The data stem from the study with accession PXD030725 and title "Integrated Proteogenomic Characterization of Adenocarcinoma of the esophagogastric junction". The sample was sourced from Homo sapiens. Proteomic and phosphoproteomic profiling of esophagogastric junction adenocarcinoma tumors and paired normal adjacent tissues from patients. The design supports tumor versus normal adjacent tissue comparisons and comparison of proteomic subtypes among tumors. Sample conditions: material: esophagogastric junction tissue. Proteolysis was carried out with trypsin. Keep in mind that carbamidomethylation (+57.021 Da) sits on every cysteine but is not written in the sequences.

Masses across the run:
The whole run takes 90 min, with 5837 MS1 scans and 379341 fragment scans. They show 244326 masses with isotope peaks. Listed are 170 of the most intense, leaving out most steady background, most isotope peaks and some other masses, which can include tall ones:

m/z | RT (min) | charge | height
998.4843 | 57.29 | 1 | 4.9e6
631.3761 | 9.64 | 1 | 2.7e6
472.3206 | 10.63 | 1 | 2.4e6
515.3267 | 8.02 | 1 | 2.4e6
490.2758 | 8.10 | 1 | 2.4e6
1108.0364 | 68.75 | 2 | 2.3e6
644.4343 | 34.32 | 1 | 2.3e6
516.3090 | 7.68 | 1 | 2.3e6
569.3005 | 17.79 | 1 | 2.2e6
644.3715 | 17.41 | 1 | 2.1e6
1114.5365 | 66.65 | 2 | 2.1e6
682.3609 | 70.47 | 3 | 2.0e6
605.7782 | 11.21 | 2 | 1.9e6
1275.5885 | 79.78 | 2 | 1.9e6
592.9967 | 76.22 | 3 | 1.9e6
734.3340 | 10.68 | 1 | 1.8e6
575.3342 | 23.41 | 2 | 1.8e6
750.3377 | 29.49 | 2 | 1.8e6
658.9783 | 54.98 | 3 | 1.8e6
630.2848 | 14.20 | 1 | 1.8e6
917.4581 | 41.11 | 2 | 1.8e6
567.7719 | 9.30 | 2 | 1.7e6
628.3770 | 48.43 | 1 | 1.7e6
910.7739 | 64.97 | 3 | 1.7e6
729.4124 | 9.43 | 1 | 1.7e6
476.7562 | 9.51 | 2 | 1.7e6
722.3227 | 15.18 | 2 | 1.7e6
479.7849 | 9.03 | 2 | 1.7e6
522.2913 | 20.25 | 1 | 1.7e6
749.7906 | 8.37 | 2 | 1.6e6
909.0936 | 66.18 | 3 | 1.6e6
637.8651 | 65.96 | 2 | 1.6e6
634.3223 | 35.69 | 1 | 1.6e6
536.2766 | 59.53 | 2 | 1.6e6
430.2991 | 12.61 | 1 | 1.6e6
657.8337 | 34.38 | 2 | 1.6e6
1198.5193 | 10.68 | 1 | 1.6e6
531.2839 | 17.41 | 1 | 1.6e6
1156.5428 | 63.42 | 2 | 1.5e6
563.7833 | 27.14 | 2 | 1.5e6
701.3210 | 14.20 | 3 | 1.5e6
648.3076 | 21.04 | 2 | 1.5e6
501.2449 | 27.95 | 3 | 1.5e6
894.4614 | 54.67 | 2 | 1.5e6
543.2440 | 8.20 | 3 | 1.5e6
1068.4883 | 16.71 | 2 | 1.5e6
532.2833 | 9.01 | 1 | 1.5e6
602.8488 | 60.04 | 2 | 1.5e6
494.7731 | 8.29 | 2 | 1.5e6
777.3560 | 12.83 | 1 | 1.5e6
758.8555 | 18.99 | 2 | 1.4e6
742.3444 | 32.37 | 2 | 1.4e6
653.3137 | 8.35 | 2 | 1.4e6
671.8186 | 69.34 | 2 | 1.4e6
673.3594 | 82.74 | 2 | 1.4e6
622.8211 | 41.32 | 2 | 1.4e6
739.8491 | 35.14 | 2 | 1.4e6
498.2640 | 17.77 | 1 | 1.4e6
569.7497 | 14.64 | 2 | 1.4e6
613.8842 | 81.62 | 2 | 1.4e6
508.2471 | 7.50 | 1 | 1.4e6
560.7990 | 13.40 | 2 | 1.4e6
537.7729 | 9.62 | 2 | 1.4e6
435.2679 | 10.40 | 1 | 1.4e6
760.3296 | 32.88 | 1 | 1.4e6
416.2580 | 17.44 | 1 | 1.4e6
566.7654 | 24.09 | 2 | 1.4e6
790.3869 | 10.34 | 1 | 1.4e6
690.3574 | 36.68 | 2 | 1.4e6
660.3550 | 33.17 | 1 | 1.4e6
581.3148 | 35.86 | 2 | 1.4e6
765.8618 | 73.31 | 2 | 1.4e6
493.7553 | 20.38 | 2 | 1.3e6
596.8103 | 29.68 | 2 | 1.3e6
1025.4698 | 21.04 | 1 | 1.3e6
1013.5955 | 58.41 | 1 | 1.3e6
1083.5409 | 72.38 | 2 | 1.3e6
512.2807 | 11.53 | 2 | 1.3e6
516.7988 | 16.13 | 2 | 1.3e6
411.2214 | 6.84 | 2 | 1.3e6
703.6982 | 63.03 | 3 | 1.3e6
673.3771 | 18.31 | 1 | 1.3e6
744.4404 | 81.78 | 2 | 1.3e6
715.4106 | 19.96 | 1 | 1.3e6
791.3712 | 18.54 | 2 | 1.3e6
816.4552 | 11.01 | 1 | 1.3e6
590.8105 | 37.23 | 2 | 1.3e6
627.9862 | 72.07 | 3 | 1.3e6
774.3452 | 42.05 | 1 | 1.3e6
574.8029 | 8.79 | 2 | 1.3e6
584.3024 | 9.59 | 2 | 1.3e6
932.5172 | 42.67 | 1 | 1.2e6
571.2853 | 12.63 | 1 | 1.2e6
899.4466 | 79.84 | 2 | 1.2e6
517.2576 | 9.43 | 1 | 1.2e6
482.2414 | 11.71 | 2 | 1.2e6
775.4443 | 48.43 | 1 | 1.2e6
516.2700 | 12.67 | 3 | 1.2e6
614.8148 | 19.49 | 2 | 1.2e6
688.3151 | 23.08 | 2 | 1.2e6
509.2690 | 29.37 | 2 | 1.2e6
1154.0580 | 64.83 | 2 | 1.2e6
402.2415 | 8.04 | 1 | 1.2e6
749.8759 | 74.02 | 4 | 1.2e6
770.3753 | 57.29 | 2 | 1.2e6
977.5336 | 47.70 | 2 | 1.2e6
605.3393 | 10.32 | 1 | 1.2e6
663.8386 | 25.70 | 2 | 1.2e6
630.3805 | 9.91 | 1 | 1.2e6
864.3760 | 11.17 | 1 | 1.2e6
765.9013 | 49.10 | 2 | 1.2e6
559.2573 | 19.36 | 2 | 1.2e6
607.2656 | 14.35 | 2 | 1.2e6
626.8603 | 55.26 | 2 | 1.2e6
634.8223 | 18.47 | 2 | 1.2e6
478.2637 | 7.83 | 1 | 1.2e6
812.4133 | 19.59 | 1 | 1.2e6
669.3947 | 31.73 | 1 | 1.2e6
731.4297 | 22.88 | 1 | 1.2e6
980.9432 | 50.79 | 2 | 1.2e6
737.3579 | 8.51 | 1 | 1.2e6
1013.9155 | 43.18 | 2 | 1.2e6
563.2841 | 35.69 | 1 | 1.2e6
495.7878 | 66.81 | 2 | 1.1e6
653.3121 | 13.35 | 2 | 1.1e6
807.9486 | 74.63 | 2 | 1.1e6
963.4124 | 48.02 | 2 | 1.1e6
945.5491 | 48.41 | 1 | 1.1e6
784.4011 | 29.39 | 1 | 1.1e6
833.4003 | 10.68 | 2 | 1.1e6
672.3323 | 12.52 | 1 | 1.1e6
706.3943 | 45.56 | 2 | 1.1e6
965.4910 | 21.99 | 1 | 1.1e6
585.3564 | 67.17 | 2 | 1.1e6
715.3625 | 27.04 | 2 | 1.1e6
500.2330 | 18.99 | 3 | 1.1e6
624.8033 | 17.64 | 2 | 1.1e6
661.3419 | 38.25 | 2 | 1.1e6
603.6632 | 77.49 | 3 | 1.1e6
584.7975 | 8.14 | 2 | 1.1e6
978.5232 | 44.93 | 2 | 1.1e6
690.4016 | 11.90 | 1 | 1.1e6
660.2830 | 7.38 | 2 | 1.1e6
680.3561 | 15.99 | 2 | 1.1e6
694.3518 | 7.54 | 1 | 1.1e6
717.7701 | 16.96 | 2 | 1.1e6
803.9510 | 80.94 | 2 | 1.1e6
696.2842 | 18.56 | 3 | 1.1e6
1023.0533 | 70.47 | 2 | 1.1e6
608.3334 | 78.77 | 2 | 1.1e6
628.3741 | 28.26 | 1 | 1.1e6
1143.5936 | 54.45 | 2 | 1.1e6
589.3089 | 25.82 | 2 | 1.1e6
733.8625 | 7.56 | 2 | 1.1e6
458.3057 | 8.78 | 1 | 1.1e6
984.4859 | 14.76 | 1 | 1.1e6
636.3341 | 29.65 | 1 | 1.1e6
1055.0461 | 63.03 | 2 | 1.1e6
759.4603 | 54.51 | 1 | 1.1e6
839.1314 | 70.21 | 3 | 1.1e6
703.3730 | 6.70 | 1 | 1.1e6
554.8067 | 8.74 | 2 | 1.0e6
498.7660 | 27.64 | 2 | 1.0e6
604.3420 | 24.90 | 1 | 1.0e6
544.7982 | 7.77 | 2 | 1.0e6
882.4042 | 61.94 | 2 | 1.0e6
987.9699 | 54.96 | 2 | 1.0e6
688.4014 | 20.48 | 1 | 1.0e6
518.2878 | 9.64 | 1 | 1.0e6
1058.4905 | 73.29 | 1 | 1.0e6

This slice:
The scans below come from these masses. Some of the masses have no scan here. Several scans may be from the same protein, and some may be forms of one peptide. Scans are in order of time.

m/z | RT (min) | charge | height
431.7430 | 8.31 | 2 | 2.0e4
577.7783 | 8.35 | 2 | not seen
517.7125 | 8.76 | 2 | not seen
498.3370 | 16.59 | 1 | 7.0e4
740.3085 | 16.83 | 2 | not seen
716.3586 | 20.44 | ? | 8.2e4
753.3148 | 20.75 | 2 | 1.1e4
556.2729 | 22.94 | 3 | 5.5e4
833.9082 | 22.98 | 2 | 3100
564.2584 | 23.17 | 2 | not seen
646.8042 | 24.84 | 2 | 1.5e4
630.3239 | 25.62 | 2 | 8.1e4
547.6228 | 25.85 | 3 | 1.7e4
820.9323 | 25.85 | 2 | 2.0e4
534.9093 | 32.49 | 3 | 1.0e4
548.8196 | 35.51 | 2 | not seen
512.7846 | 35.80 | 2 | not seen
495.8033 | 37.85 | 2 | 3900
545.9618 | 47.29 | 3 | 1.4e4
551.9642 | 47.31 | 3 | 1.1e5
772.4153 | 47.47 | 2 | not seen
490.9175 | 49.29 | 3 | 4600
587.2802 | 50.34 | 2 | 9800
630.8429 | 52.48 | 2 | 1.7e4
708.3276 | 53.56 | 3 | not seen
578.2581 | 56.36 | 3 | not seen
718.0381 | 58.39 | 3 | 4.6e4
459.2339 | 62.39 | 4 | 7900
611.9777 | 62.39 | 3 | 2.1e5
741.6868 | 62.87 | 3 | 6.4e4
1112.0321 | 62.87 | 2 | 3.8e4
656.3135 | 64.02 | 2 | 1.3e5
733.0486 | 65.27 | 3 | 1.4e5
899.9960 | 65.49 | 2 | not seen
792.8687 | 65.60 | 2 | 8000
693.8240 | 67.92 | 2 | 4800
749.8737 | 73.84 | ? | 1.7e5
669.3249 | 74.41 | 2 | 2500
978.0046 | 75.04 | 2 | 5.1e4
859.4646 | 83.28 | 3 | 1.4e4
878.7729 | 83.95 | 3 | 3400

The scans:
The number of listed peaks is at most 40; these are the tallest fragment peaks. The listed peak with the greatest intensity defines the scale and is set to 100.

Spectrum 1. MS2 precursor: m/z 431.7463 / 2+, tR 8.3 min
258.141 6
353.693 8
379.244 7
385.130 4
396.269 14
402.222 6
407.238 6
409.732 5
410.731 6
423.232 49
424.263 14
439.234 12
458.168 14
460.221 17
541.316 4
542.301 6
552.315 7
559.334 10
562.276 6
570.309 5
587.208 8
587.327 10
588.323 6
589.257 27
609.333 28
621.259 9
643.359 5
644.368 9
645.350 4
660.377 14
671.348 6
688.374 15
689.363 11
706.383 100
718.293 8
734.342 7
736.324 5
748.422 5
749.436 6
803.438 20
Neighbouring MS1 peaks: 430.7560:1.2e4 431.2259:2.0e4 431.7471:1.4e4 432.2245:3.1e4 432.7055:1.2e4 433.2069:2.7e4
Interpretation: RPGIYTR [0.99]
From: Tryptase alpha/beta-1 (TPSAB1, Q15661) (or a close relative)
Fragment assignments: y6 706.38 | precursor-NH3++ 423.23 | y5 609.33 | b6 688.37 | b4 424.26 | a6 660.38 | a4 396.27 | y3 439.23 | y6-NH3 689.36 | b5 587.33 | a5 559.33 | y6++ 353.69 | y4 552.32 | b6-NH3 671.35 | b4-NH3 407.24 | b5-NH3 570.31

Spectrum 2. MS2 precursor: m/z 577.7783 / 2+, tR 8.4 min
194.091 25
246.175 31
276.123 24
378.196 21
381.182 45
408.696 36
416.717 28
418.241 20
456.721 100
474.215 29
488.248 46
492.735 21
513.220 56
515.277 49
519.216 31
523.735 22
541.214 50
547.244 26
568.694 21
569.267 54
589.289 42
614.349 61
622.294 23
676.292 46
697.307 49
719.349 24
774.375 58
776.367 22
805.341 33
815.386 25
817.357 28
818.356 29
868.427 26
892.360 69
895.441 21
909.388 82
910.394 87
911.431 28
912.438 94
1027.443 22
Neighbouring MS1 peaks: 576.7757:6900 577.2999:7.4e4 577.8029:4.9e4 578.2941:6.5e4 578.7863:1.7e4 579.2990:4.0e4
Interpretation: TAAHCVGPDVK [0.99]
From: Tryptase alpha/beta-1 (TPSAB1, Q15661) (or a close relative)
Fragment assignments: b9 M+1 910.39 | b9 909.39 | y6 614.35 | y7 774.38 | a5 513.22 | precursor-NH3++ 569.27 | b5 541.21 | y5 515.28 | b7 697.31 | b4 381.18 | y2 246.18 | y8 911.43

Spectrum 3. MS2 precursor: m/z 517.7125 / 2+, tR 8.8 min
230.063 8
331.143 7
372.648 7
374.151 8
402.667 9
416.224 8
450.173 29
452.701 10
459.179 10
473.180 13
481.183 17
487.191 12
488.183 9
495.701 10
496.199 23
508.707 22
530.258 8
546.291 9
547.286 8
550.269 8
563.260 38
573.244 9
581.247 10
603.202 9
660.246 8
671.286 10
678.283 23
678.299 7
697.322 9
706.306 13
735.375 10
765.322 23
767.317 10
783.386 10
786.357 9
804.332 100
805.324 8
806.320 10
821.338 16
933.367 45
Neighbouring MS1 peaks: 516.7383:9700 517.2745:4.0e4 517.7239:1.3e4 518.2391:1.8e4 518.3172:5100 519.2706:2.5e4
Interpretation: TEGS[Dehydrated]DLCDR [0.65]; else something else [0.35]
From: Dolichyl-diphosphooligosaccharide--protein glycosyltransferase subunit 1 (RPN1, P04843), if the peptide is right
Fragment assignments: y7 804.33 | y8 933.37 | y4 563.26 | y3 450.17 | y5 678.28 | precursor-H2O++ 508.71 | y7++ 402.67

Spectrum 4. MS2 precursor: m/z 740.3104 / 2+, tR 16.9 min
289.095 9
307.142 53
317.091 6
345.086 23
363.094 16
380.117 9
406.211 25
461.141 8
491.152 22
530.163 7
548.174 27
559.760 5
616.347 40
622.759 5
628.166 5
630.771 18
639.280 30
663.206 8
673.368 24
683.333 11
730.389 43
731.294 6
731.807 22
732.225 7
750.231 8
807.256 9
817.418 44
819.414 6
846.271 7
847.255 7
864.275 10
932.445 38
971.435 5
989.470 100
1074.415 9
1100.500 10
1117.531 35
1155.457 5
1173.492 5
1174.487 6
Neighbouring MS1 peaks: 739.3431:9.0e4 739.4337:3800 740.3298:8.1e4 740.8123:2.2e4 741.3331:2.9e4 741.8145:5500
Interpretation: DSCQGDSGGPLVCK [0.99]
From: Tryptase alpha/beta-1 (TPSAB1, Q15661) (or a close relative)
Fragment assignments: y10 989.47 | y2 307.14 | y8 817.42 | y7 730.39 | y5 616.35 | y9 932.45 | y11 1117.53 | y12++ 639.28 | b5 548.17 | y3 406.21 | y6 673.37 | b3-H2O 345.09 | b4 491.15 | precursor-NH3++ 731.81 | y12-NH3++ 630.77 | b3 363.09 | y11-NH3 1100.50 | b9 864.28 | b11 1074.42 | b8 807.26 | internal-CQ 289.10 | b6 663.21 | internal-CQGD 461.14 | b7 750.23 | b9-NH3 847.26 | b5-H2O 530.16 | b7-H2O 732.23 | b9-H2O 846.27 | b12 M+1 1174.49 | b12 1173.49 | b12-H2O 1155.46

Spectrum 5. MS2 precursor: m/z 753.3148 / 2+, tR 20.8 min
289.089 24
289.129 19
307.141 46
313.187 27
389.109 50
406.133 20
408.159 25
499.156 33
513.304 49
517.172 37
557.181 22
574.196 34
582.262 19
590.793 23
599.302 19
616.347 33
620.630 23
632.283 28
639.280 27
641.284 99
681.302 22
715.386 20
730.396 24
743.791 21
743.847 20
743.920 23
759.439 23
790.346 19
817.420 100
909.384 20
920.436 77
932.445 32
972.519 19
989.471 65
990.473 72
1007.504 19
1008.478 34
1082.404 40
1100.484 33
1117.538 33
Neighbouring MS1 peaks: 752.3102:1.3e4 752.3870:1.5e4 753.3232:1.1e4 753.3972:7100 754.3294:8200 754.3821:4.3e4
Compared with scan 4, the neutral mass is about 26.01 Da heavier. The peaks in common include scan 4's y2, y5, y7, y8, y9, y10, y11 and y12++. Moved by the same mass: scan 4's b3 to 389.11, b4 to 517.17, b5 to 574.20.
Interpretation: [Delta:H(2)C(2)]-DSCQGDSGGPLVCK [0.90]
From: Tryptase alpha/beta-1 (TPSAB1, Q15661) (or a close relative)
Fragment assignments: y8 817.42 | y10 M+1 990.47 | y10 989.47 | b3 389.11 | y2 307.14 | b11-H2O 1082.40 | b4 517.17 | b5 574.20 | y11 1117.54 | y11-NH3 1100.48 | b4-H2O 499.16 | y5 616.35 | y9 932.45 | y12++ 639.28 | y7 730.40

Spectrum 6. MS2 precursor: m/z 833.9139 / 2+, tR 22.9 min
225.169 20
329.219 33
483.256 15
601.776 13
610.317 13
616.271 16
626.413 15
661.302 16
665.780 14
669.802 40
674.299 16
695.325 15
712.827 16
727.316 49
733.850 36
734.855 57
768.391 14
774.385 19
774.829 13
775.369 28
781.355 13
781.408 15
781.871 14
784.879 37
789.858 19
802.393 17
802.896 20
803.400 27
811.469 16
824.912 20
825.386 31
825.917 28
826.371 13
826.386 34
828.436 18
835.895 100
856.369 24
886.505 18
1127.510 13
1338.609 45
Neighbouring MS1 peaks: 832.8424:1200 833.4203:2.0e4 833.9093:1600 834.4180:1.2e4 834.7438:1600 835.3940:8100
Interpretation: VTKPNSALESCSFAR [0.85]; else something else [0.15]
From: Ran GTPase-activating protein 1 (RANGAP1, P46060)
Fragment assignments: y6 727.32 | y12 1338.61 | y12++ 669.80 | y13++ 733.85 | b3 329.22 | precursor-NH3++ 825.39 | y14-H2O++ 775.37 | y7 856.37 | precursor-H2O++ 824.91 | y12-NH3++ 661.30 | b8 811.47 | internal-PNSAL 483.26 | b6-NH3 610.32 | y10 1127.51

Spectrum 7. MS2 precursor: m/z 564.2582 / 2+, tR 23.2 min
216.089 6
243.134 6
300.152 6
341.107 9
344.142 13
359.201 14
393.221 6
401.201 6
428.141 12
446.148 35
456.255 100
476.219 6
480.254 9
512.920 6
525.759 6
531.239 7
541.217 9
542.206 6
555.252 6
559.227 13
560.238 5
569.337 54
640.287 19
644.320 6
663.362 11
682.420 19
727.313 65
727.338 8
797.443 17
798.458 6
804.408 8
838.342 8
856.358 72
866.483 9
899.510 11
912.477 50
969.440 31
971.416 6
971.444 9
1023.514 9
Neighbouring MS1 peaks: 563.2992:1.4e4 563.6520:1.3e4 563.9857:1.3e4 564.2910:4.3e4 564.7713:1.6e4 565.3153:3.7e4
Interpretation: SALESCSFAR [0.99]
From: Ran GTPase-activating protein 1 (RANGAP1, P46060)
Fragment assignments: y7 856.36 | y6 727.31 | y8 969.44 | y5 640.29 | y4 480.25 | y7-H2O 838.34 | y8-H2O++ 476.22 | precursor-H2O++ 555.25 | y3 393.22 | b4 401.20

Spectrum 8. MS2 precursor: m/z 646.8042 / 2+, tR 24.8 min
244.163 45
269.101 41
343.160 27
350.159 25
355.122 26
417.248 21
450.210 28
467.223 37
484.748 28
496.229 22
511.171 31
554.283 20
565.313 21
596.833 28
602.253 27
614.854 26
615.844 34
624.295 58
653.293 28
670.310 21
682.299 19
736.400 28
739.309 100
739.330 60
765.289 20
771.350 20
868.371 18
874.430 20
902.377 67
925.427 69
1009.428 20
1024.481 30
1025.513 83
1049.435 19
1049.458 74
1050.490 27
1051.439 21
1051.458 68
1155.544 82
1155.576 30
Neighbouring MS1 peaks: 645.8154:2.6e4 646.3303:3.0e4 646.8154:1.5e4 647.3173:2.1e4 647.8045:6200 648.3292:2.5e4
Interpretation: HMVQQDYFPK [0.99]
From: Ran GTPase-activating protein 1 (RANGAP1, P46060)
Fragment assignments: y9 1155.54 | b8 1049.46 | y7 925.43 | b7 902.38 | b6 739.33 | b5 624.30 | y2 244.16 | b2 269.10 | b3-H2O 350.16 | b4 496.23

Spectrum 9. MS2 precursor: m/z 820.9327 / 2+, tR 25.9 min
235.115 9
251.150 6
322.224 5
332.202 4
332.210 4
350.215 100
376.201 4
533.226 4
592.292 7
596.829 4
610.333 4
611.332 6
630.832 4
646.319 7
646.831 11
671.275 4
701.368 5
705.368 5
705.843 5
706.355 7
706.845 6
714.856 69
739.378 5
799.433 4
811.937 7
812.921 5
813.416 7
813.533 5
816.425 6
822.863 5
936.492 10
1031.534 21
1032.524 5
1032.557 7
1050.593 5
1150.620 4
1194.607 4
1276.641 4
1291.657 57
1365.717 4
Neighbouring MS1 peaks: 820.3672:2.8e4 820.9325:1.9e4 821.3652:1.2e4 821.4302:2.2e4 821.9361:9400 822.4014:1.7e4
Interpretation: VLHPYPTQITQSEK [0.99]
From: Dolichyl-diphosphooligosaccharide--protein glycosyltransferase subunit 1 (RPN1, P04843)
Fragment assignments: b3 350.22 | y12++ 714.86 | y11 1291.66 | y9 1031.53 | b8 936.49 | y11++ 646.32 | y12-NH3++ 706.36 | b9-NH3 1032.56 | y5 592.29 | precursor-H2O++ 811.94 | internal-LH 251.15 | a3 322.22 | y12-H2O++ 705.84 | y6 705.37 | b13-NH3++ 739.38 | y10 1194.61 | b10 1150.62 | b5 610.33 | b11-H2O++ 630.83 | b12 1365.72 | b3-H2O 332.21

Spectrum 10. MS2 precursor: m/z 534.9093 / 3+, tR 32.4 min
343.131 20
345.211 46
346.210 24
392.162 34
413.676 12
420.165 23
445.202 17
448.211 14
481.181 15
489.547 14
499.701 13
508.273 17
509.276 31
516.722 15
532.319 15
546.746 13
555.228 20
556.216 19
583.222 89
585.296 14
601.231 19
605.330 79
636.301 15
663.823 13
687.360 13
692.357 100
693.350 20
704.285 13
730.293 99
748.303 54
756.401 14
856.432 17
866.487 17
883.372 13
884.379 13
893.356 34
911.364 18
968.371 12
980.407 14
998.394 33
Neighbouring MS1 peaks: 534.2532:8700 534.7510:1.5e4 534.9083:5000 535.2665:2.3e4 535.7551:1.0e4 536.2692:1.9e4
Interpretation: EGNHYFYSPYPTK [0.99]
From: Dolichyl-diphosphooligosaccharide--protein glycosyltransferase subunit 1 (RPN1, P04843)
Fragment assignments: y6 692.36 | b6-H2O 730.29 | b5-H2O 583.22 | y5 605.33 | b6 748.30 | y3 345.21 | b7-H2O 893.36 | b8 998.39 | b5 601.23 | b7 911.36 | internal-SPYP 445.20 | y4 508.27 | a7 M+1 884.38 | a7 883.37 | b8++ 499.70

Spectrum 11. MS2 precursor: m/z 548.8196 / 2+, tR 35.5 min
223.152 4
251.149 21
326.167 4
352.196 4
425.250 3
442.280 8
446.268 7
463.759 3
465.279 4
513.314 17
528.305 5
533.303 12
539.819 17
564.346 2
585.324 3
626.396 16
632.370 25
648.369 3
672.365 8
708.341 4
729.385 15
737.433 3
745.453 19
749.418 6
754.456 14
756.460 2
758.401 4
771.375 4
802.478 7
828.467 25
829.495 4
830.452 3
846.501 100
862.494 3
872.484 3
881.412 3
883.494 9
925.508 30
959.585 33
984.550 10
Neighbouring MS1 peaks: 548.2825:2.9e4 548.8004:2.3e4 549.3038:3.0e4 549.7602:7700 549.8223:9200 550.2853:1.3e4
Interpretation: HLTIVSLASR [0.99]
From: COP9 signalosome complex subunit 7b (COPS7B, Q9H9Q2)
Fragment assignments: y8 846.50 | y9 959.59 | y6 632.37 | b2 251.15 | y7 745.45 | precursor-H2O++ 539.82 | y5 533.30 | y4 446.27 | b4 465.28 | a2 223.15 | b3 352.20 | b5 564.35
Probable co-eluting peptide: LTEQLAGPLR (2+), giving y5 513.31 | b5 585.32 | y6 626.40 | y7 754.46 | y8 883.49

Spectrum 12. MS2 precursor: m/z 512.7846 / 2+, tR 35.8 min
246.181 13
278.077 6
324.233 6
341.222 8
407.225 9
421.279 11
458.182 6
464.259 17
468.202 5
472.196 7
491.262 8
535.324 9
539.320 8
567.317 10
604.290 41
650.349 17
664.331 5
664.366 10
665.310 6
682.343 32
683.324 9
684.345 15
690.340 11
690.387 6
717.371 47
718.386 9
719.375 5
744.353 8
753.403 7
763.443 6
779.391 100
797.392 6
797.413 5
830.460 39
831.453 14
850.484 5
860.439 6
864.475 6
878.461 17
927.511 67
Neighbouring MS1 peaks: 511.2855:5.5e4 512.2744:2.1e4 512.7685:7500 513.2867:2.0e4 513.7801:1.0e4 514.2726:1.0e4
Interpretation: PPLINEDVK [0.99]
From: Dolichyl-diphosphooligosaccharide--protein glycosyltransferase subunit 1 (RPN1, P04843)
Fragment assignments: b7 779.39 | y8 927.51 | y6 717.37 | y5 604.29 | y7 830.46 | internal-PLINED 682.34 | y8++ 464.26 | b8 878.46 | y2 246.18 | b4 421.28 | b6 664.37 | y7-NH3++ 407.23 | b5 535.32 | b8-H2O 860.44

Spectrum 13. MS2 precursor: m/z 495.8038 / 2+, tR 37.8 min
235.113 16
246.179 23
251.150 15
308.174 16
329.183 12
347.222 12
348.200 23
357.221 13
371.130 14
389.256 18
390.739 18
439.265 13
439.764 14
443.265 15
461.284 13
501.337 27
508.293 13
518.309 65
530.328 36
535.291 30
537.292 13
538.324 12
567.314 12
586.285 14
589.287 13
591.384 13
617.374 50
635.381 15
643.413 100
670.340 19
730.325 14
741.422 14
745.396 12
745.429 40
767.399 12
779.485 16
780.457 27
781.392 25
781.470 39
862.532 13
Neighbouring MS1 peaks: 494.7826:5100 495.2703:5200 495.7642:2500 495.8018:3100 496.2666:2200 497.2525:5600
Interpretation: [Delta:H(2)C(2)]-LAHLGVQVK [0.80]; else something else [0.20]
From: Dolichyl-diphosphooligosaccharide--protein glycosyltransferase subunit 1 (RPN1, P04843), if the peptide is right
Fragment assignments: y6 643.41 | b5 518.31 | b6 617.37 | b7 745.43 | y5 530.33 | y7 780.46 | y2 246.18 | b3 348.20 | y7++ 390.74 | internal-HL 251.15 | b4 461.28

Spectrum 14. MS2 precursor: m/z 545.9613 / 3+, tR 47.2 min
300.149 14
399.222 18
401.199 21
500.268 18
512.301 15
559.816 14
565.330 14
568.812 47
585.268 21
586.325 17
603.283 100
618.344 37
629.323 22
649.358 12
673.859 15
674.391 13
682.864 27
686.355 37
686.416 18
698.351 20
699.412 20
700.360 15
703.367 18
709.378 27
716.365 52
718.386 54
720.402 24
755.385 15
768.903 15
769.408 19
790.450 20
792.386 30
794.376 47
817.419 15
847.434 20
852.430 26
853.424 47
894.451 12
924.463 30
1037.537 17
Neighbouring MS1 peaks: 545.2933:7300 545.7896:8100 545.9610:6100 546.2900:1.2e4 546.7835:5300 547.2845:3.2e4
Interpretation: VTAEVVLAHLGGGST[Dehydrated]SR [0.35]; else VTAEVVLAHLGGGS[Dehydrated]TSR [0.25]; else VTAEVVLAHLGGGSTS[Dehydrated]R [0.25]; else something else [0.15]
From: Dolichyl-diphosphooligosaccharide--protein glycosyltransferase subunit 1 (RPN1, P04843)
Fragment assignments, taking the likeliest candidate: y7 603.28 | y15++ 718.39 | y8 716.37 | y9 853.42 | y12++ 568.81 | y13++ 618.34 | y10 924.46 | y15-H2O++ 709.38 | y14++ 682.86 | b4 401.20 | y7-H2O 585.27 | y8-H2O 698.35 | y16++ M+1 769.41 | internal-AEVV 399.22 | b5 500.27 | y11 1037.54 | y14-H2O++ 673.86 | y16++ 768.90

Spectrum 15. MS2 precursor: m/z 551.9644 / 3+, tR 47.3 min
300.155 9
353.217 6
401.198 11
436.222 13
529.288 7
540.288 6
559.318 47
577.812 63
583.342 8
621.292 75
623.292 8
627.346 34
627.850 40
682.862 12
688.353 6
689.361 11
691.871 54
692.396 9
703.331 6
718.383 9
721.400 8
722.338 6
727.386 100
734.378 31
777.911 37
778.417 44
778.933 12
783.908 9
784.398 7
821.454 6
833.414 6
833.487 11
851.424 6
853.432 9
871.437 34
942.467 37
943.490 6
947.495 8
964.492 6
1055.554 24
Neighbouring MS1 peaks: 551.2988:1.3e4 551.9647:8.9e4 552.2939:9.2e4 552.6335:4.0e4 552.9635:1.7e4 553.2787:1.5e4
Interpretation: VTAEVVLAHLGGGSTSR [0.99]
From: Dolichyl-diphosphooligosaccharide--protein glycosyltransferase subunit 1 (RPN1, P04843)
Fragment assignments: y15++ 727.39 | y7 621.29 | y12++ 577.81 | y14++ 691.87 | y16++ M+1 778.42 | y13++ M+1 627.85 | y16++ 777.91 | y10 942.47 | y13++ 627.35 | y9 871.44 | y8 734.38 | y11 1055.55 | y9++ 436.22 | y14-H2O++ 682.86 | b4 401.20 | internal-AEV 300.16 | y9-H2O 853.43 | y15-H2O++ 718.38

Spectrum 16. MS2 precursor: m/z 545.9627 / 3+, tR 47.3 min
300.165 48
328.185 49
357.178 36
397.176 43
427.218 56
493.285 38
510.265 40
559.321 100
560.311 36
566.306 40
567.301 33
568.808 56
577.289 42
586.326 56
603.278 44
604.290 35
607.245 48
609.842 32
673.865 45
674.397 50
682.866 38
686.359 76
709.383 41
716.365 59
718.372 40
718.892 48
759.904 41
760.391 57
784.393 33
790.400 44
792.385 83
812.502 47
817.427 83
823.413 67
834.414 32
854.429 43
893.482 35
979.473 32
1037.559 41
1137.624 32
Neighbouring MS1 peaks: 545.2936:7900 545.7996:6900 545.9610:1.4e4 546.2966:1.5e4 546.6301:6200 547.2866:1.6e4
Interpretation: VTAEVVLAHLGGGST[Dehydrated]SR [0.15]; else VTAEVVLAHLGGGS[Dehydrated]TSR [0.10]; else VTAEVVLAHLGGGSTS[Dehydrated]R [0.10]; else something else [0.65]
From: Dolichyl-diphosphooligosaccharide--protein glycosyltransferase subunit 1 (RPN1, P04843), if the peptide is right
Fragment assignments, taking the likeliest candidate: y8 716.37 | y16-NH3++ 760.39 | y12++ 568.81 | y9++ 427.22 | internal-EVV 328.19 | y14-H2O++ 673.87 | y7 603.28 | y15-H2O++ 709.38 | y16-H2O++ 759.90 | y11 1037.56 | y11-H2O++ 510.27 | y15++ 718.37 | y14++ 682.87 | y13-NH3++ 609.84

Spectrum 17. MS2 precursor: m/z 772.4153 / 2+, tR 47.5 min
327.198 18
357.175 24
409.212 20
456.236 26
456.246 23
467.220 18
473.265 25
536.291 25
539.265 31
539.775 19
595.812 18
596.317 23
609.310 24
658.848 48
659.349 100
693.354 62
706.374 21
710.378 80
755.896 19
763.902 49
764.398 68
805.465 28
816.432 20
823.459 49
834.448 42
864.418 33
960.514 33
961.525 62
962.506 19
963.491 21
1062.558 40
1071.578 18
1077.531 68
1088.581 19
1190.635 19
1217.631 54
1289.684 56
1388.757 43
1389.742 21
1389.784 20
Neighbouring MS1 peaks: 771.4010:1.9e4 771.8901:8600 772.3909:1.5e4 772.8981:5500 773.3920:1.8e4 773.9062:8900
Interpretation: NLVEQHIQDIVVH [0.99]
From: Dolichyl-diphosphooligosaccharide--protein glycosyltransferase subunit 1 (RPN1, P04843)
Fragment assignments: y6 710.38 | b9 1077.53 | precursor-NH3++ M+1 764.40 | y6-NH3 693.35 | b11 1289.68 | y10 1217.63 | precursor-NH3++ 763.90 | y7 823.46 | y11++ 658.85 | b12 1388.76 | b7 834.45 | y8 960.51 | b9++ 539.27 | y7-H2O 805.47 | y9-NH3++ 536.29 | internal-VEQ 357.18 | y10++ 609.31 | b10++ M+1 596.32 | b4 456.25 | y12-H2O++ 706.37 | b7-NH3++ 409.21 | b7-H2O 816.43 | y9 1088.58 | b8 962.51 | b10 1190.64 | b3 327.20 | b10++ 595.81 | y9-NH3 1071.58

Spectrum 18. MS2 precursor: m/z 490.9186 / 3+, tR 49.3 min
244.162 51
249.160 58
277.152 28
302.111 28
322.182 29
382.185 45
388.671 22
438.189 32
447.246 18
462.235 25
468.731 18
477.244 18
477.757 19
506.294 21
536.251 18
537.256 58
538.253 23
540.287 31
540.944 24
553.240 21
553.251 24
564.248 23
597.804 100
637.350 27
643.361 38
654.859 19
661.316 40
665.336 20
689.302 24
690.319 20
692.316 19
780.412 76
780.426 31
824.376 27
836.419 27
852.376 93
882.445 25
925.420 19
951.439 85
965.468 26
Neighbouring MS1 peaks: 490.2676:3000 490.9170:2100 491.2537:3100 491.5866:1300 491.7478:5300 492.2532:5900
Interpretation: YLDWIHHYVPK [0.99]
From: Tryptase alpha/beta-1 (TPSAB1, Q15661) (or a close relative)
Fragment assignments: y9++ 597.80 | y6 780.41 | a2 249.16 | internal-HHYV 537.26 | y2 244.16 | y5 643.36 | internal-HHY 438.19 | y8++ 540.29 | y5++ 322.18 | b2 277.15 | b7 965.47 | y4 506.29 | y7++ 447.25

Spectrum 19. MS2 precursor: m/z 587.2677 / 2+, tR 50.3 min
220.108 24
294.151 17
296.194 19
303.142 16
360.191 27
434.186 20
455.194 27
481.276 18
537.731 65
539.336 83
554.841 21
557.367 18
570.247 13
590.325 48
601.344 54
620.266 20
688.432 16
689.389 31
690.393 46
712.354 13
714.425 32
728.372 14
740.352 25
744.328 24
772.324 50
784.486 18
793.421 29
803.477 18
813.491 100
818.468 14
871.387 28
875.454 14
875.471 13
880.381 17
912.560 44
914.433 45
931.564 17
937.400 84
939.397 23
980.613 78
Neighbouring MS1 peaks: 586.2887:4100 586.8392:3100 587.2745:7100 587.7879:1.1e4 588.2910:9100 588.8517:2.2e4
Interpretation: VHGPYWMHF [0.99]
From: Tryptase alpha/beta-1 (TPSAB1, Q15661)
Fragment assignments: y7 937.40 | y8++ 537.73 | b7 871.39 | b6 740.35 | y4 620.27 | y3 434.19 | y6 880.38 | b3 294.15 | y2 303.14 | a6 712.35

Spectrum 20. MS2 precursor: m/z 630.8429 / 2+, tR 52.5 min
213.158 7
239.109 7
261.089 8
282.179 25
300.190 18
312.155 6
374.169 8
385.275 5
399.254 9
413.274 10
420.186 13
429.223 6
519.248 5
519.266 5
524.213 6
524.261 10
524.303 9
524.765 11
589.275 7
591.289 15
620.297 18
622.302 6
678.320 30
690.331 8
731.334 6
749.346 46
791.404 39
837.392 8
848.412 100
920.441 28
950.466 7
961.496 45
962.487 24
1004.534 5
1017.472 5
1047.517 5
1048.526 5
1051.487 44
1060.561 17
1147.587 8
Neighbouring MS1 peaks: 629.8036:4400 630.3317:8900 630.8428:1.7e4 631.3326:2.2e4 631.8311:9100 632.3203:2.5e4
Interpretation: ISVIVETVYTH [0.99]
From: Dolichyl-diphosphooligosaccharide--protein glycosyltransferase subunit 1 (RPN1, P04843)
Fragment assignments: y7 848.41 | y6 749.35 | y8 961.50 | b3-H2O 282.18 | y5 620.30 | b3 300.19 | y9 1060.56 | y3 420.19 | b4 413.27 | y10 1147.59 | y2-H2O 239.11 | internal-VI 213.16 | y6-H2O 731.33 | y4 519.25

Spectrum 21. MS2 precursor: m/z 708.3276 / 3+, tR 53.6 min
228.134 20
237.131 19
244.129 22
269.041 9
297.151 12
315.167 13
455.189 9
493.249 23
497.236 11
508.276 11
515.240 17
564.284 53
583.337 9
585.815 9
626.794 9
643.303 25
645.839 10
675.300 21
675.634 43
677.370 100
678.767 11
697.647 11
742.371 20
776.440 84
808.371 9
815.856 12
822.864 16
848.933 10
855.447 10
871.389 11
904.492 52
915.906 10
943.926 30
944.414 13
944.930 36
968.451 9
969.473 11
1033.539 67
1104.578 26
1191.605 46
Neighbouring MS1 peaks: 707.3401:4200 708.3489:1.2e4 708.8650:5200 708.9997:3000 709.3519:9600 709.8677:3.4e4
Interpretation: VHGPYWMHFCGGSLIHPQ [0.50]; else something else [0.50]
From: Tryptase alpha/beta-1 (TPSAB1, Q15661), if the peptide is right
Fragment assignments: y6-NH3 677.37 | y17+++ M+1 675.63 | y16++ 943.93 | y2 244.13 | y17+++ 675.30 | b2 237.13 | internal-GGSL 315.17 | b7 871.39 | y11++ 626.79 | y9 968.45

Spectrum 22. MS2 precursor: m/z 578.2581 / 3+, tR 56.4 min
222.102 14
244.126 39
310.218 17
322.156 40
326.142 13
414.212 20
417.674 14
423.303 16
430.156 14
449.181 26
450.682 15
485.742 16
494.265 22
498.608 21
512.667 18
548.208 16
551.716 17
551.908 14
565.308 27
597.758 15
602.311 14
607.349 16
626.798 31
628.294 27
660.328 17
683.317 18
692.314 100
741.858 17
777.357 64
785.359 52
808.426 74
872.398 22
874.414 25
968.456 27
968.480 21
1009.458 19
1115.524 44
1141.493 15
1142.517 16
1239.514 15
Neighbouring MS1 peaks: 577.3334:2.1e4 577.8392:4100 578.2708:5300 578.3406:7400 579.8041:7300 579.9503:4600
Interpretation: YWMHFCGGSLIHPQ [0.99]
From: Tryptase alpha/beta-1 (TPSAB1, Q15661) (or a close relative)
Fragment assignments: y12++ 692.31 | y8 808.43 | y13++ 785.36 | y10 1115.52 | a2 322.16 | y2 244.13 | y11++ 626.80 | y9 968.46 | y4 494.27 | y12-H2O++ 683.32 | y5 607.35 | b10 1239.51

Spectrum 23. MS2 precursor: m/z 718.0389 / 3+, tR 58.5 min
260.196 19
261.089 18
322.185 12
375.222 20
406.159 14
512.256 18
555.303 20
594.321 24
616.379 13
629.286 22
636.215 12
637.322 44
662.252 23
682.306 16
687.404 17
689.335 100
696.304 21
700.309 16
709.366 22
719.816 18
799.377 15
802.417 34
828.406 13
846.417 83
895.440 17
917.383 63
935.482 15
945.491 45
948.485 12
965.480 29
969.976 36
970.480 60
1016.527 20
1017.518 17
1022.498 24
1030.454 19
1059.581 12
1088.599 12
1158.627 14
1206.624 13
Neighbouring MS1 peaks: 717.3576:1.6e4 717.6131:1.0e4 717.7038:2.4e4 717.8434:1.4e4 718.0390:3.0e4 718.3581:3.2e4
Interpretation: VIEVSHWGNIAVEENVDLK via the M+1 peak [0.90]
From: Dolichyl-diphosphooligosaccharide--protein glycosyltransferase subunit 1 (RPN1, P04843)
Fragment assignments: y7 846.42 | y17++ M+1 970.48 | y8 945.49 | y17++ 969.98 | b9 1022.50 | y3 375.22 | y9 1016.53 | y2 260.20 | y18-H2O++ 1017.52 | y7-H2O 828.41 | b11 1206.62

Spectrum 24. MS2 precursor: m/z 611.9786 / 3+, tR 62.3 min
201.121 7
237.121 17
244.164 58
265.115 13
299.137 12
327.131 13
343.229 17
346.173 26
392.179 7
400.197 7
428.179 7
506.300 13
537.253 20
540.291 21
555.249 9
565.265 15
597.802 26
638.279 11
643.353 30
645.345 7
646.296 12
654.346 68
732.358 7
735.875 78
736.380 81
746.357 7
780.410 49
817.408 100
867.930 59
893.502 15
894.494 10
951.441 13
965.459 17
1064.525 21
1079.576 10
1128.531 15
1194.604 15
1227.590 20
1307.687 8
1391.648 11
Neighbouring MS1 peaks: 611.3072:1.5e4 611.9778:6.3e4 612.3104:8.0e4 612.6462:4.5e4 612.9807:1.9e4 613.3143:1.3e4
Relative to scan 18, the neutral mass is about 363.18 Da heavier. The peaks in common include scan 18's y2, y4, y5, y6, y8++ and y9++.
Interpretation: VTYYLDWIHHYVPK [0.99]
From: Tryptase alpha/beta-1 (TPSAB1, Q15661) (or a close relative)
Fragment assignments: y12++ 817.41 | y11++ M+1 736.38 | y11++ 735.88 | y10++ 654.35 | y13++ 867.93 | y2 244.16 | y6 780.41 | y5 643.35 | y9++ 597.80 | b3-H2O 346.17 | y8++ 540.29 | internal-HHYV 537.25 | y3 343.23 | internal-TY-CO 237.12 | y9 1194.60 | y7 893.50 | y4 506.30 | internal-TY 265.12 | internal-YY 327.13 | internal-YY-CO 299.14 | y8 1079.58 | y10 1307.69 | internal-HYV 400.20 | b2 201.12 | y10-H2O++ 645.35 | internal-TYY 428.18 | b11++ 746.36 | internal-YLD 392.18

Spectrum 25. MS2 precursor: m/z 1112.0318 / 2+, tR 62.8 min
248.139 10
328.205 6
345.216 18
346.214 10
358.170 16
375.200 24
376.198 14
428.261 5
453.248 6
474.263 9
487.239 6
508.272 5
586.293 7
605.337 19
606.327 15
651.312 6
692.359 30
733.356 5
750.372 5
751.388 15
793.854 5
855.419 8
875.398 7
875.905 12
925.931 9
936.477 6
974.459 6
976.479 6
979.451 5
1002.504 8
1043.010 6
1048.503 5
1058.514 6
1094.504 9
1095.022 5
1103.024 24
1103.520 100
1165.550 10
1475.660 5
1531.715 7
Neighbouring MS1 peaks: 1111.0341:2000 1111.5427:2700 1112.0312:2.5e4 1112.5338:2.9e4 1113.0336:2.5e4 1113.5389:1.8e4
Relative to scan 10, this peptide measures about 620.34 Da heavier. Recurring here: that scan's y3, y4, y5 and y6. Moved by the same mass: that scan's b7 to 1531.72 (b12 here).
Interpretation: QFVVFEGNHYFYSPYPTK [0.99]
From: Dolichyl-diphosphooligosaccharide--protein glycosyltransferase subunit 1 (RPN1, P04843)
Fragment assignments: precursor-NH3++ 1103.52 | y6 692.36 | b3 375.20 | precursor-H2O++ 1103.02 | y5 605.34 | y3 345.22 | b3-NH3 358.17 | y14++ M+1 875.91 | a2 248.14 | y9 1165.55 | internal-FVV 346.21 | b4 474.26 | y8 1002.50 | y7 855.42 | y14++ 875.40 | b12 1531.72 | y16++ 974.46 | b9 1058.51 | b16-H2O++ 979.45 | b6-NH3 733.36 | b6 750.37 | y4 508.27

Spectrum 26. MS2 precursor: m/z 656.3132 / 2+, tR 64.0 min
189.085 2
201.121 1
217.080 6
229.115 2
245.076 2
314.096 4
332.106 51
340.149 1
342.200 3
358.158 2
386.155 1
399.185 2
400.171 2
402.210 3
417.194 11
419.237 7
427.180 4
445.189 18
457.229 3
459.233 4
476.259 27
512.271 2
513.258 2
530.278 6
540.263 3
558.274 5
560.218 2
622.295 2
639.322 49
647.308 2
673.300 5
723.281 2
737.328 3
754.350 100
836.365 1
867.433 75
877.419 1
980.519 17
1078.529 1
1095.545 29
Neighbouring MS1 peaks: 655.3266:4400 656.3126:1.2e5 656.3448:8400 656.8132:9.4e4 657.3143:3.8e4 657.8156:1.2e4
Interpretation: SEDLLDYGPFR [0.99]
From: Dolichyl-diphosphooligosaccharide--protein glycosyltransferase subunit 1 (RPN1, P04843)
Fragment assignments: y6 754.35 | y7 867.43 | b3 332.11 | y5 639.32 | y9 1095.55 | y4 476.26 | b4 445.19 | y8 980.52 | a4 417.19 | y3 419.24 | a5 530.28 | b2 217.08 | b6 673.30 | b5 558.27 | b4-H2O 427.18 | b3-H2O 314.10 | y4-NH3 459.23 | b5-H2O 540.26 | y3-NH3 402.21 | y6-NH3 737.33 | internal-DLLD 457.23 | internal-DLL 342.20 | internal-ED 245.08 | y5-NH3 622.30 | a2 189.09 | precursor-H2O++ 647.31 | internal-DL 229.12 | internal-EDL 358.16 | b7 836.37 | y9-NH3 1078.53 | internal-DL-CO 201.12 | internal-EDL-H2O 340.15

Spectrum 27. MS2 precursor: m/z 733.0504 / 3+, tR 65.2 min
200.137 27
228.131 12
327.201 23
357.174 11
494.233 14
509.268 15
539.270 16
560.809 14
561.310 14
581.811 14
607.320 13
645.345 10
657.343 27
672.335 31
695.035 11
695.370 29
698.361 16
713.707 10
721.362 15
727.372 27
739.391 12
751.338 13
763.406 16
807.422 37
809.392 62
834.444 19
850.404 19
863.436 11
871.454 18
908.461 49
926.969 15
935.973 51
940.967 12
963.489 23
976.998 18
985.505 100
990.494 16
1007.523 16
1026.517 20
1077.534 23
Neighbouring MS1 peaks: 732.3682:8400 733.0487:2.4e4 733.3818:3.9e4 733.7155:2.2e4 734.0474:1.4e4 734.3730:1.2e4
Against scan 17, this peptide measures about 653.31 Da heavier. The peaks in common include that scan's b3, b7, b9 and b9++. Shifted by that mass, divided by the ion's charge: that scan's y10++ to 935.97 (y15++ here), y11++ to 985.51 (y16++ here).
Interpretation: NLVEQHIQDIVVHYTFNK [0.99]
From: Dolichyl-diphosphooligosaccharide--protein glycosyltransferase subunit 1 (RPN1, P04843)
Fragment assignments: y16++ 985.51 | y6 809.39 | y15++ 935.97 | y7 908.46 | y13++ 807.42 | y5 672.34 | precursor-NH3+++ 727.37 | y16+++ 657.34 | a2 200.14 | b9 1077.53 | b3 327.20 | b7 834.44 | y14++ 871.45 | y16-NH3++ 977.00 | b13++ 763.41 | y8-NH3 990.49 | y8 1007.52 | b9++ 539.27 | y15-H2O++ 926.97 | b6 721.36 | y4 509.27 | y9++ M+1 561.31 | internal-VEQH 494.23 | y9++ 560.81 | b2 228.13 | y17+++ 695.04 | internal-VEQ 357.17 | b11++ 645.35

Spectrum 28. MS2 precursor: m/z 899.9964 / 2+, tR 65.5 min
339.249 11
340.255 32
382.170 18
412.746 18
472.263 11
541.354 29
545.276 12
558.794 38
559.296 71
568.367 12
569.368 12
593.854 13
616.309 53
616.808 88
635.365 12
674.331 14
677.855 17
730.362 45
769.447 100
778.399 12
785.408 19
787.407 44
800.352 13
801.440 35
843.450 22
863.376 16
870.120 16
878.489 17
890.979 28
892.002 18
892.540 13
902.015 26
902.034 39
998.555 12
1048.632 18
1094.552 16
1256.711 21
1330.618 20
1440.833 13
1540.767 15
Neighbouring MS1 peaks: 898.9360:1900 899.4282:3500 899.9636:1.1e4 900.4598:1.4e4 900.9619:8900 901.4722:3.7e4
Interpretation: LLILDDSVEMEIRPR [0.75]; else something else [0.25]
From: Dolichyl-diphosphooligosaccharide--protein glycosyltransferase subunit 1 (RPN1, P04843), if the peptide is right
Fragment assignments: y10++ 616.31 | y12++ 730.36 | y9++ 558.79 | y6 801.44 | b3 340.26 | y4 541.35 | precursor-H2O++ 890.98 | y14++ 843.45 | b5 568.37 | b9 998.56 | y13-NH3++ 778.40

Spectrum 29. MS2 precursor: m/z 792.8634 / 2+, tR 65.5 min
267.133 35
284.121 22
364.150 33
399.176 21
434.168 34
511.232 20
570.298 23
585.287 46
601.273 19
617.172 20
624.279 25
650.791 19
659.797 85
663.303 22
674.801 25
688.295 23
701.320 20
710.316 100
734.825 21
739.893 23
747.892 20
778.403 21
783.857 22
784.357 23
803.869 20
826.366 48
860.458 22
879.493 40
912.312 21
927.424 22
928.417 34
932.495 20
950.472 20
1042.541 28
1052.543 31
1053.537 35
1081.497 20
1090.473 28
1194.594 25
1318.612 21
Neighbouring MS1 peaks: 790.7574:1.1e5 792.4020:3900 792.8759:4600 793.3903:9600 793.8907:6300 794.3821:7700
Interpretation: APDELHYTYLDTF [0.99]
From: Dolichyl-diphosphooligosaccharide--protein glycosyltransferase subunit 1 (RPN1, P04843)
Fragment assignments: b12++ 710.32 | b11++ 659.80 | b7 826.37 | y2 267.13 | y3-H2O 364.15 | b9 1090.47 | precursor-NH3++ 784.36 | b6 663.30 | precursor-H2O++ 783.86 | b8 927.42 | b3 284.12 | b12-H2O++ 701.32 | b11-H2O++ 650.79

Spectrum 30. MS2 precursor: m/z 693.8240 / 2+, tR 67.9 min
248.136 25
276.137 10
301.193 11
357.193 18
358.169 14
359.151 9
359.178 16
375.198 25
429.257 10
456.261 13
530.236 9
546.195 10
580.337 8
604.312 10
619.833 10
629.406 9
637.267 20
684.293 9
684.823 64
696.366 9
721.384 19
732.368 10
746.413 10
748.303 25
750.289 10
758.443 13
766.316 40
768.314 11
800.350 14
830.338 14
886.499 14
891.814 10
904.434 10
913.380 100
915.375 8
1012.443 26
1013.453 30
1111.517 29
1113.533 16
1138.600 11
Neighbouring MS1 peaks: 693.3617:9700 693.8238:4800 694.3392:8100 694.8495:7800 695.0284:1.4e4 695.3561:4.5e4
Interpretation: QFVVFEGNHYF [0.99]
From: Dolichyl-diphosphooligosaccharide--protein glycosyltransferase subunit 1 (RPN1, P04843)
Fragment assignments: y7 913.38 | precursor-H2O++ 684.82 | y6 766.32 | y8 M+1 1013.45 | y9 1111.52 | y8 1012.44 | a2 248.14 | b3 375.20 | y6-H2O 748.30 | y5 637.27 | b3-H2O 357.19 | b4-H2O 456.26 | b6-H2O 732.37 | b8-NH3 904.43 | b5-NH3 604.31 | b2 276.14

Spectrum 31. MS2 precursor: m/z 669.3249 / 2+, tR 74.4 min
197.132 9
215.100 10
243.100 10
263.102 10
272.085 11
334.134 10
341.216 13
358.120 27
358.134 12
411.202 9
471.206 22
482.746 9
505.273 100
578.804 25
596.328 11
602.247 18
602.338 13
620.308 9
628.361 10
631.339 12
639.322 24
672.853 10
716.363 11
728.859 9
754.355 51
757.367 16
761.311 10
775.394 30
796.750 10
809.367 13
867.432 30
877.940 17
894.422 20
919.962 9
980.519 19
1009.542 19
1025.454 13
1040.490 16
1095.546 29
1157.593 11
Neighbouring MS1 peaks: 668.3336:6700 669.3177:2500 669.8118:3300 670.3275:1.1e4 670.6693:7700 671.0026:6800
Relative to scan 26, the neutral mass is about 26.02 Da heavier. Shared peaks include scan 26's y5, y6, y7, y8 and y9. Shifted by that mass: that scan's b2 to 243.10, b3 to 358.12, b4 to 471.21.
Interpretation: [Delta:H(2)C(2)]-SEDLLDYGPFR [0.85]; else something else [0.15]
From: Dolichyl-diphosphooligosaccharide--protein glycosyltransferase subunit 1 (RPN1, P04843)
Fragment assignments: y6 754.36 | y7 867.43 | y9 1095.55 | b3 358.12 | y5 639.32 | b4 471.21 | y8 980.52 | a2 215.10 | b2 243.10

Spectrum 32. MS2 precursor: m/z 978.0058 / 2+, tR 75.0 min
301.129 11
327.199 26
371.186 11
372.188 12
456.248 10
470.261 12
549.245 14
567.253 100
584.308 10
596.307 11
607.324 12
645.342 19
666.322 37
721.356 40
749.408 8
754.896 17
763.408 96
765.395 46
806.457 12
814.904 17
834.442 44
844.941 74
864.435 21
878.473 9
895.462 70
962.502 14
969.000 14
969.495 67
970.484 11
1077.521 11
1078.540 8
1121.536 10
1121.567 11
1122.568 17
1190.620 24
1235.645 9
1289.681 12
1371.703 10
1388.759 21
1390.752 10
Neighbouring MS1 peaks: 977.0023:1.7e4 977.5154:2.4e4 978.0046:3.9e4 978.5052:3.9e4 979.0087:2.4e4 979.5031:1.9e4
Relative to scan 27, this peptide measures about 242.13 Da lighter. Shared peaks include scan 27's b3, b6, b7, b9, b11++ and b13++. Moved by the same mass, divided by the ion's charge: scan 27's y6 to 567.25 (y4 here), y7 to 666.32 (y5 here), y8 to 765.40 (y6 here), y15++ to 814.90 (y13++ here), y16++ to 864.44 (y14++ here).
Interpretation: NLVEQHIQDIVVHYTF [0.99]
From: Dolichyl-diphosphooligosaccharide--protein glycosyltransferase subunit 1 (RPN1, P04843)
Fragment assignments: y4 567.25 | b13++ 763.41 | b14++ 844.94 | b15++ 895.46 | precursor-NH3++ 969.50 | y6 765.40 | b7 834.44 | b6 721.36 | y5 666.32 | b3 327.20 | b10 1190.62 | y14++ 864.44 | b12 1388.76 | b11++ 645.34 | b13-NH3++ 754.90 | y13++ 814.90 | y4-H2O 549.25 | precursor-H2O++ 969.00 | b8 962.50 | b11 1289.68 | internal-LVEQ 470.26 | internal-HY 301.13 | y9 1121.57 | b9 1077.52 | b5 584.31 | y11 1371.70 | b4 456.25 | y7 878.47

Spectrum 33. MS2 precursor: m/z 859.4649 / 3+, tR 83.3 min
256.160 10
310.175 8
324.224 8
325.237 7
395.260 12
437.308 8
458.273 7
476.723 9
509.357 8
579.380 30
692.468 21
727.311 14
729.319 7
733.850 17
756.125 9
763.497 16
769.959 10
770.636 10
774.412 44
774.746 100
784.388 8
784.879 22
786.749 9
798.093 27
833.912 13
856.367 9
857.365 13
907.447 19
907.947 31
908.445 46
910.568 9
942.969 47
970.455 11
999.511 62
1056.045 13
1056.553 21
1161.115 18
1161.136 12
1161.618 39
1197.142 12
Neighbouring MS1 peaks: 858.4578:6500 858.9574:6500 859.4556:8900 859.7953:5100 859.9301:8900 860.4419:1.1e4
Relative to scan 6, this peptide measures about 909.56 Da heavier. Shared peaks include that scan's y6, y7 and y13++.
Interpretation: ALAPLLLAFVTKPNSALESCSFAR [0.90]
From: Ran GTPase-activating protein 1 (RANGAP1, P46060)
Fragment assignments: y21+++ M+1 774.75 | y18++ 999.51 | y17++ 942.97 | y16++ M+2 908.45 | y21+++ 774.41 | y21++ M+1 1161.62 | y16++ M+1 907.95 | b6 579.38 | y22+++ 798.09 | b7 692.47 | y19++ M+1 1056.55 | y16++ 907.45 | y21++ 1161.12 | y13++ 733.85 | b8 763.50 | y6 727.31 | y19++ 1056.05 | y15++ 833.91 | y7 856.37 | b9 910.57 | internal-PLLL 437.31 | internal-PLL 324.22 | y14++ 784.39

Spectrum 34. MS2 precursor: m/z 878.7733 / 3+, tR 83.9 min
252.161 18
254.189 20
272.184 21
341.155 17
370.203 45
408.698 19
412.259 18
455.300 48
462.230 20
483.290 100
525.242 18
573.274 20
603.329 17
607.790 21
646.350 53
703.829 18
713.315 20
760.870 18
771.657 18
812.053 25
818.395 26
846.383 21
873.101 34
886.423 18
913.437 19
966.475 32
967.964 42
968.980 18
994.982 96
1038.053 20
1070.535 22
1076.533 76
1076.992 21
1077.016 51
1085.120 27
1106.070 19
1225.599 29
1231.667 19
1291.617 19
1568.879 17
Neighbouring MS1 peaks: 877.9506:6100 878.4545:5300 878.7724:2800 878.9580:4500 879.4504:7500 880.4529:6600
Interpretation: AIANLYGPLMALNHMVQQDYFPK [0.90]
From: Ran GTPase-activating protein 1 (RANGAP1, P46060)
Fragment assignments: b5 483.29 | y17++ 994.98 | y18++ 1076.53 | b6 646.35 | b4 370.20 | precursor-NH3+++ 873.10 | y16++ 966.48 | y21++ 1225.60 | internal-ANLY 462.23 | y11++ 703.83

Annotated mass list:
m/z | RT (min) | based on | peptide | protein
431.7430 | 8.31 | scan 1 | RPGIYTR | TPSAB1 (or a close relative)
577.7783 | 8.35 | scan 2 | TAAHCVGPDVK | TPSAB1 (or a close relative)
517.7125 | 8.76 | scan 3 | TEGS[Dehydrated]DLCDR (uncertain) | RPN1, if the peptide is right
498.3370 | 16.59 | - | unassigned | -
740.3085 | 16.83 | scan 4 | DSCQGDSGGPLVCK | TPSAB1 (or a close relative)
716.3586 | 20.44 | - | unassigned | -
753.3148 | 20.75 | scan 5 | [Delta:H(2)C(2)]-DSCQGDSGGPLVCK | TPSAB1 (or a close relative)
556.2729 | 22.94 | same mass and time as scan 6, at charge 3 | VTKPNSALESCSFAR | RANGAP1
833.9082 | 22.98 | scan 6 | VTKPNSALESCSFAR | RANGAP1
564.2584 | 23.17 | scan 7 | SALESCSFAR | RANGAP1
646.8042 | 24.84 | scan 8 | HMVQQDYFPK | RANGAP1
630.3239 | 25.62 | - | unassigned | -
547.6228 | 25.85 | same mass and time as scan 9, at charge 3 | VLHPYPTQITQSEK | RPN1
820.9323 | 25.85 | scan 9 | VLHPYPTQITQSEK | RPN1
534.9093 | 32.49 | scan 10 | EGNHYFYSPYPTK | RPN1
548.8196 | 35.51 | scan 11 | HLTIVSLASR | COPS7B
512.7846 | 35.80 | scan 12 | PPLINEDVK | RPN1
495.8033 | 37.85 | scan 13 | [Delta:H(2)C(2)]-LAHLGVQVK (uncertain) | RPN1, if the peptide is right
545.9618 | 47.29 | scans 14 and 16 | VTAEVVLAHLGGGST[Dehydrated]SR (site uncertain) | RPN1
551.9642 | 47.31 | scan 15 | VTAEVVLAHLGGGSTSR | RPN1
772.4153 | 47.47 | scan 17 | NLVEQHIQDIVVH | RPN1
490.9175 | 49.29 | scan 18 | YLDWIHHYVPK | TPSAB1 (or a close relative)
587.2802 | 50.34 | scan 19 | VHGPYWMHF | TPSAB1
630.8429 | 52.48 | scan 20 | ISVIVETVYTH | RPN1
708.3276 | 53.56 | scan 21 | VHGPYWMHFCGGSLIHPQ (uncertain) | TPSAB1, if the peptide is right
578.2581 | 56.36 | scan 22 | YWMHFCGGSLIHPQ | TPSAB1 (or a close relative)
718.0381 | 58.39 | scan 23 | VIEVSHWGNIAVEENVDLK via the M+1 peak | RPN1
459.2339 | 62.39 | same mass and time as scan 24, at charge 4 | VTYYLDWIHHYVPK | TPSAB1 (or a close relative)
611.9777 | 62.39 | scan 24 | VTYYLDWIHHYVPK | TPSAB1 (or a close relative)
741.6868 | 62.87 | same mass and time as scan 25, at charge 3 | QFVVFEGNHYFYSPYPTK | RPN1
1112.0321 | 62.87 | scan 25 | QFVVFEGNHYFYSPYPTK | RPN1
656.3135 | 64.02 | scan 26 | SEDLLDYGPFR | RPN1
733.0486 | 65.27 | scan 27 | NLVEQHIQDIVVHYTFNK | RPN1
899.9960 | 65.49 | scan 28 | LLILDDSVEMEIRPR (uncertain) | RPN1, if the peptide is right
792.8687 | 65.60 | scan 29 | APDELHYTYLDTF | RPN1
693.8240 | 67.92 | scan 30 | QFVVFEGNHYF | RPN1
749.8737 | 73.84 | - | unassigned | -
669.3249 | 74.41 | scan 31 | [Delta:H(2)C(2)]-SEDLLDYGPFR | RPN1
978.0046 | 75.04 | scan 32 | NLVEQHIQDIVVHYTF | RPN1
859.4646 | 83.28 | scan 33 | ALAPLLLAFVTKPNSALESCSFAR | RANGAP1
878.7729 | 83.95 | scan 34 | AIANLYGPLMALNHMVQQDYFPK | RANGAP1

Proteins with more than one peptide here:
- Scans 1, 2, 4, 5, 18, 19, 22 and 24: 7 peptides of Tryptase alpha/beta-1 (TPSAB1, Q15661). These scans cover residues 50-67, 71-81, 218-231 and 253-273 of its 275 residues. 6 of the peptides could also come from a close relative. Scan 21 may belong here too.
- Scans 6, 7, 8, 33 and 34: 5 peptides of Ran GTPase-activating protein 1 (RANGAP1, P46060). These scans cover residues 531-577 of its 587 residues.
- Scans 9, 10, 12, 14, 15, 17, 20, 23, 25, 26, 27, 29, 30, 31 and 32: 13 peptides of Dolichyl-diphosphooligosaccharide--protein glycosyltransferase subunit 1 (RPN1, P04843). These scans cover residues 29-37, 49-65, 127-169, 194-204, 233-251, 392-404 and 415-432 of its 607 residues. Scans 3, 13, 16 and 28 may belong here too.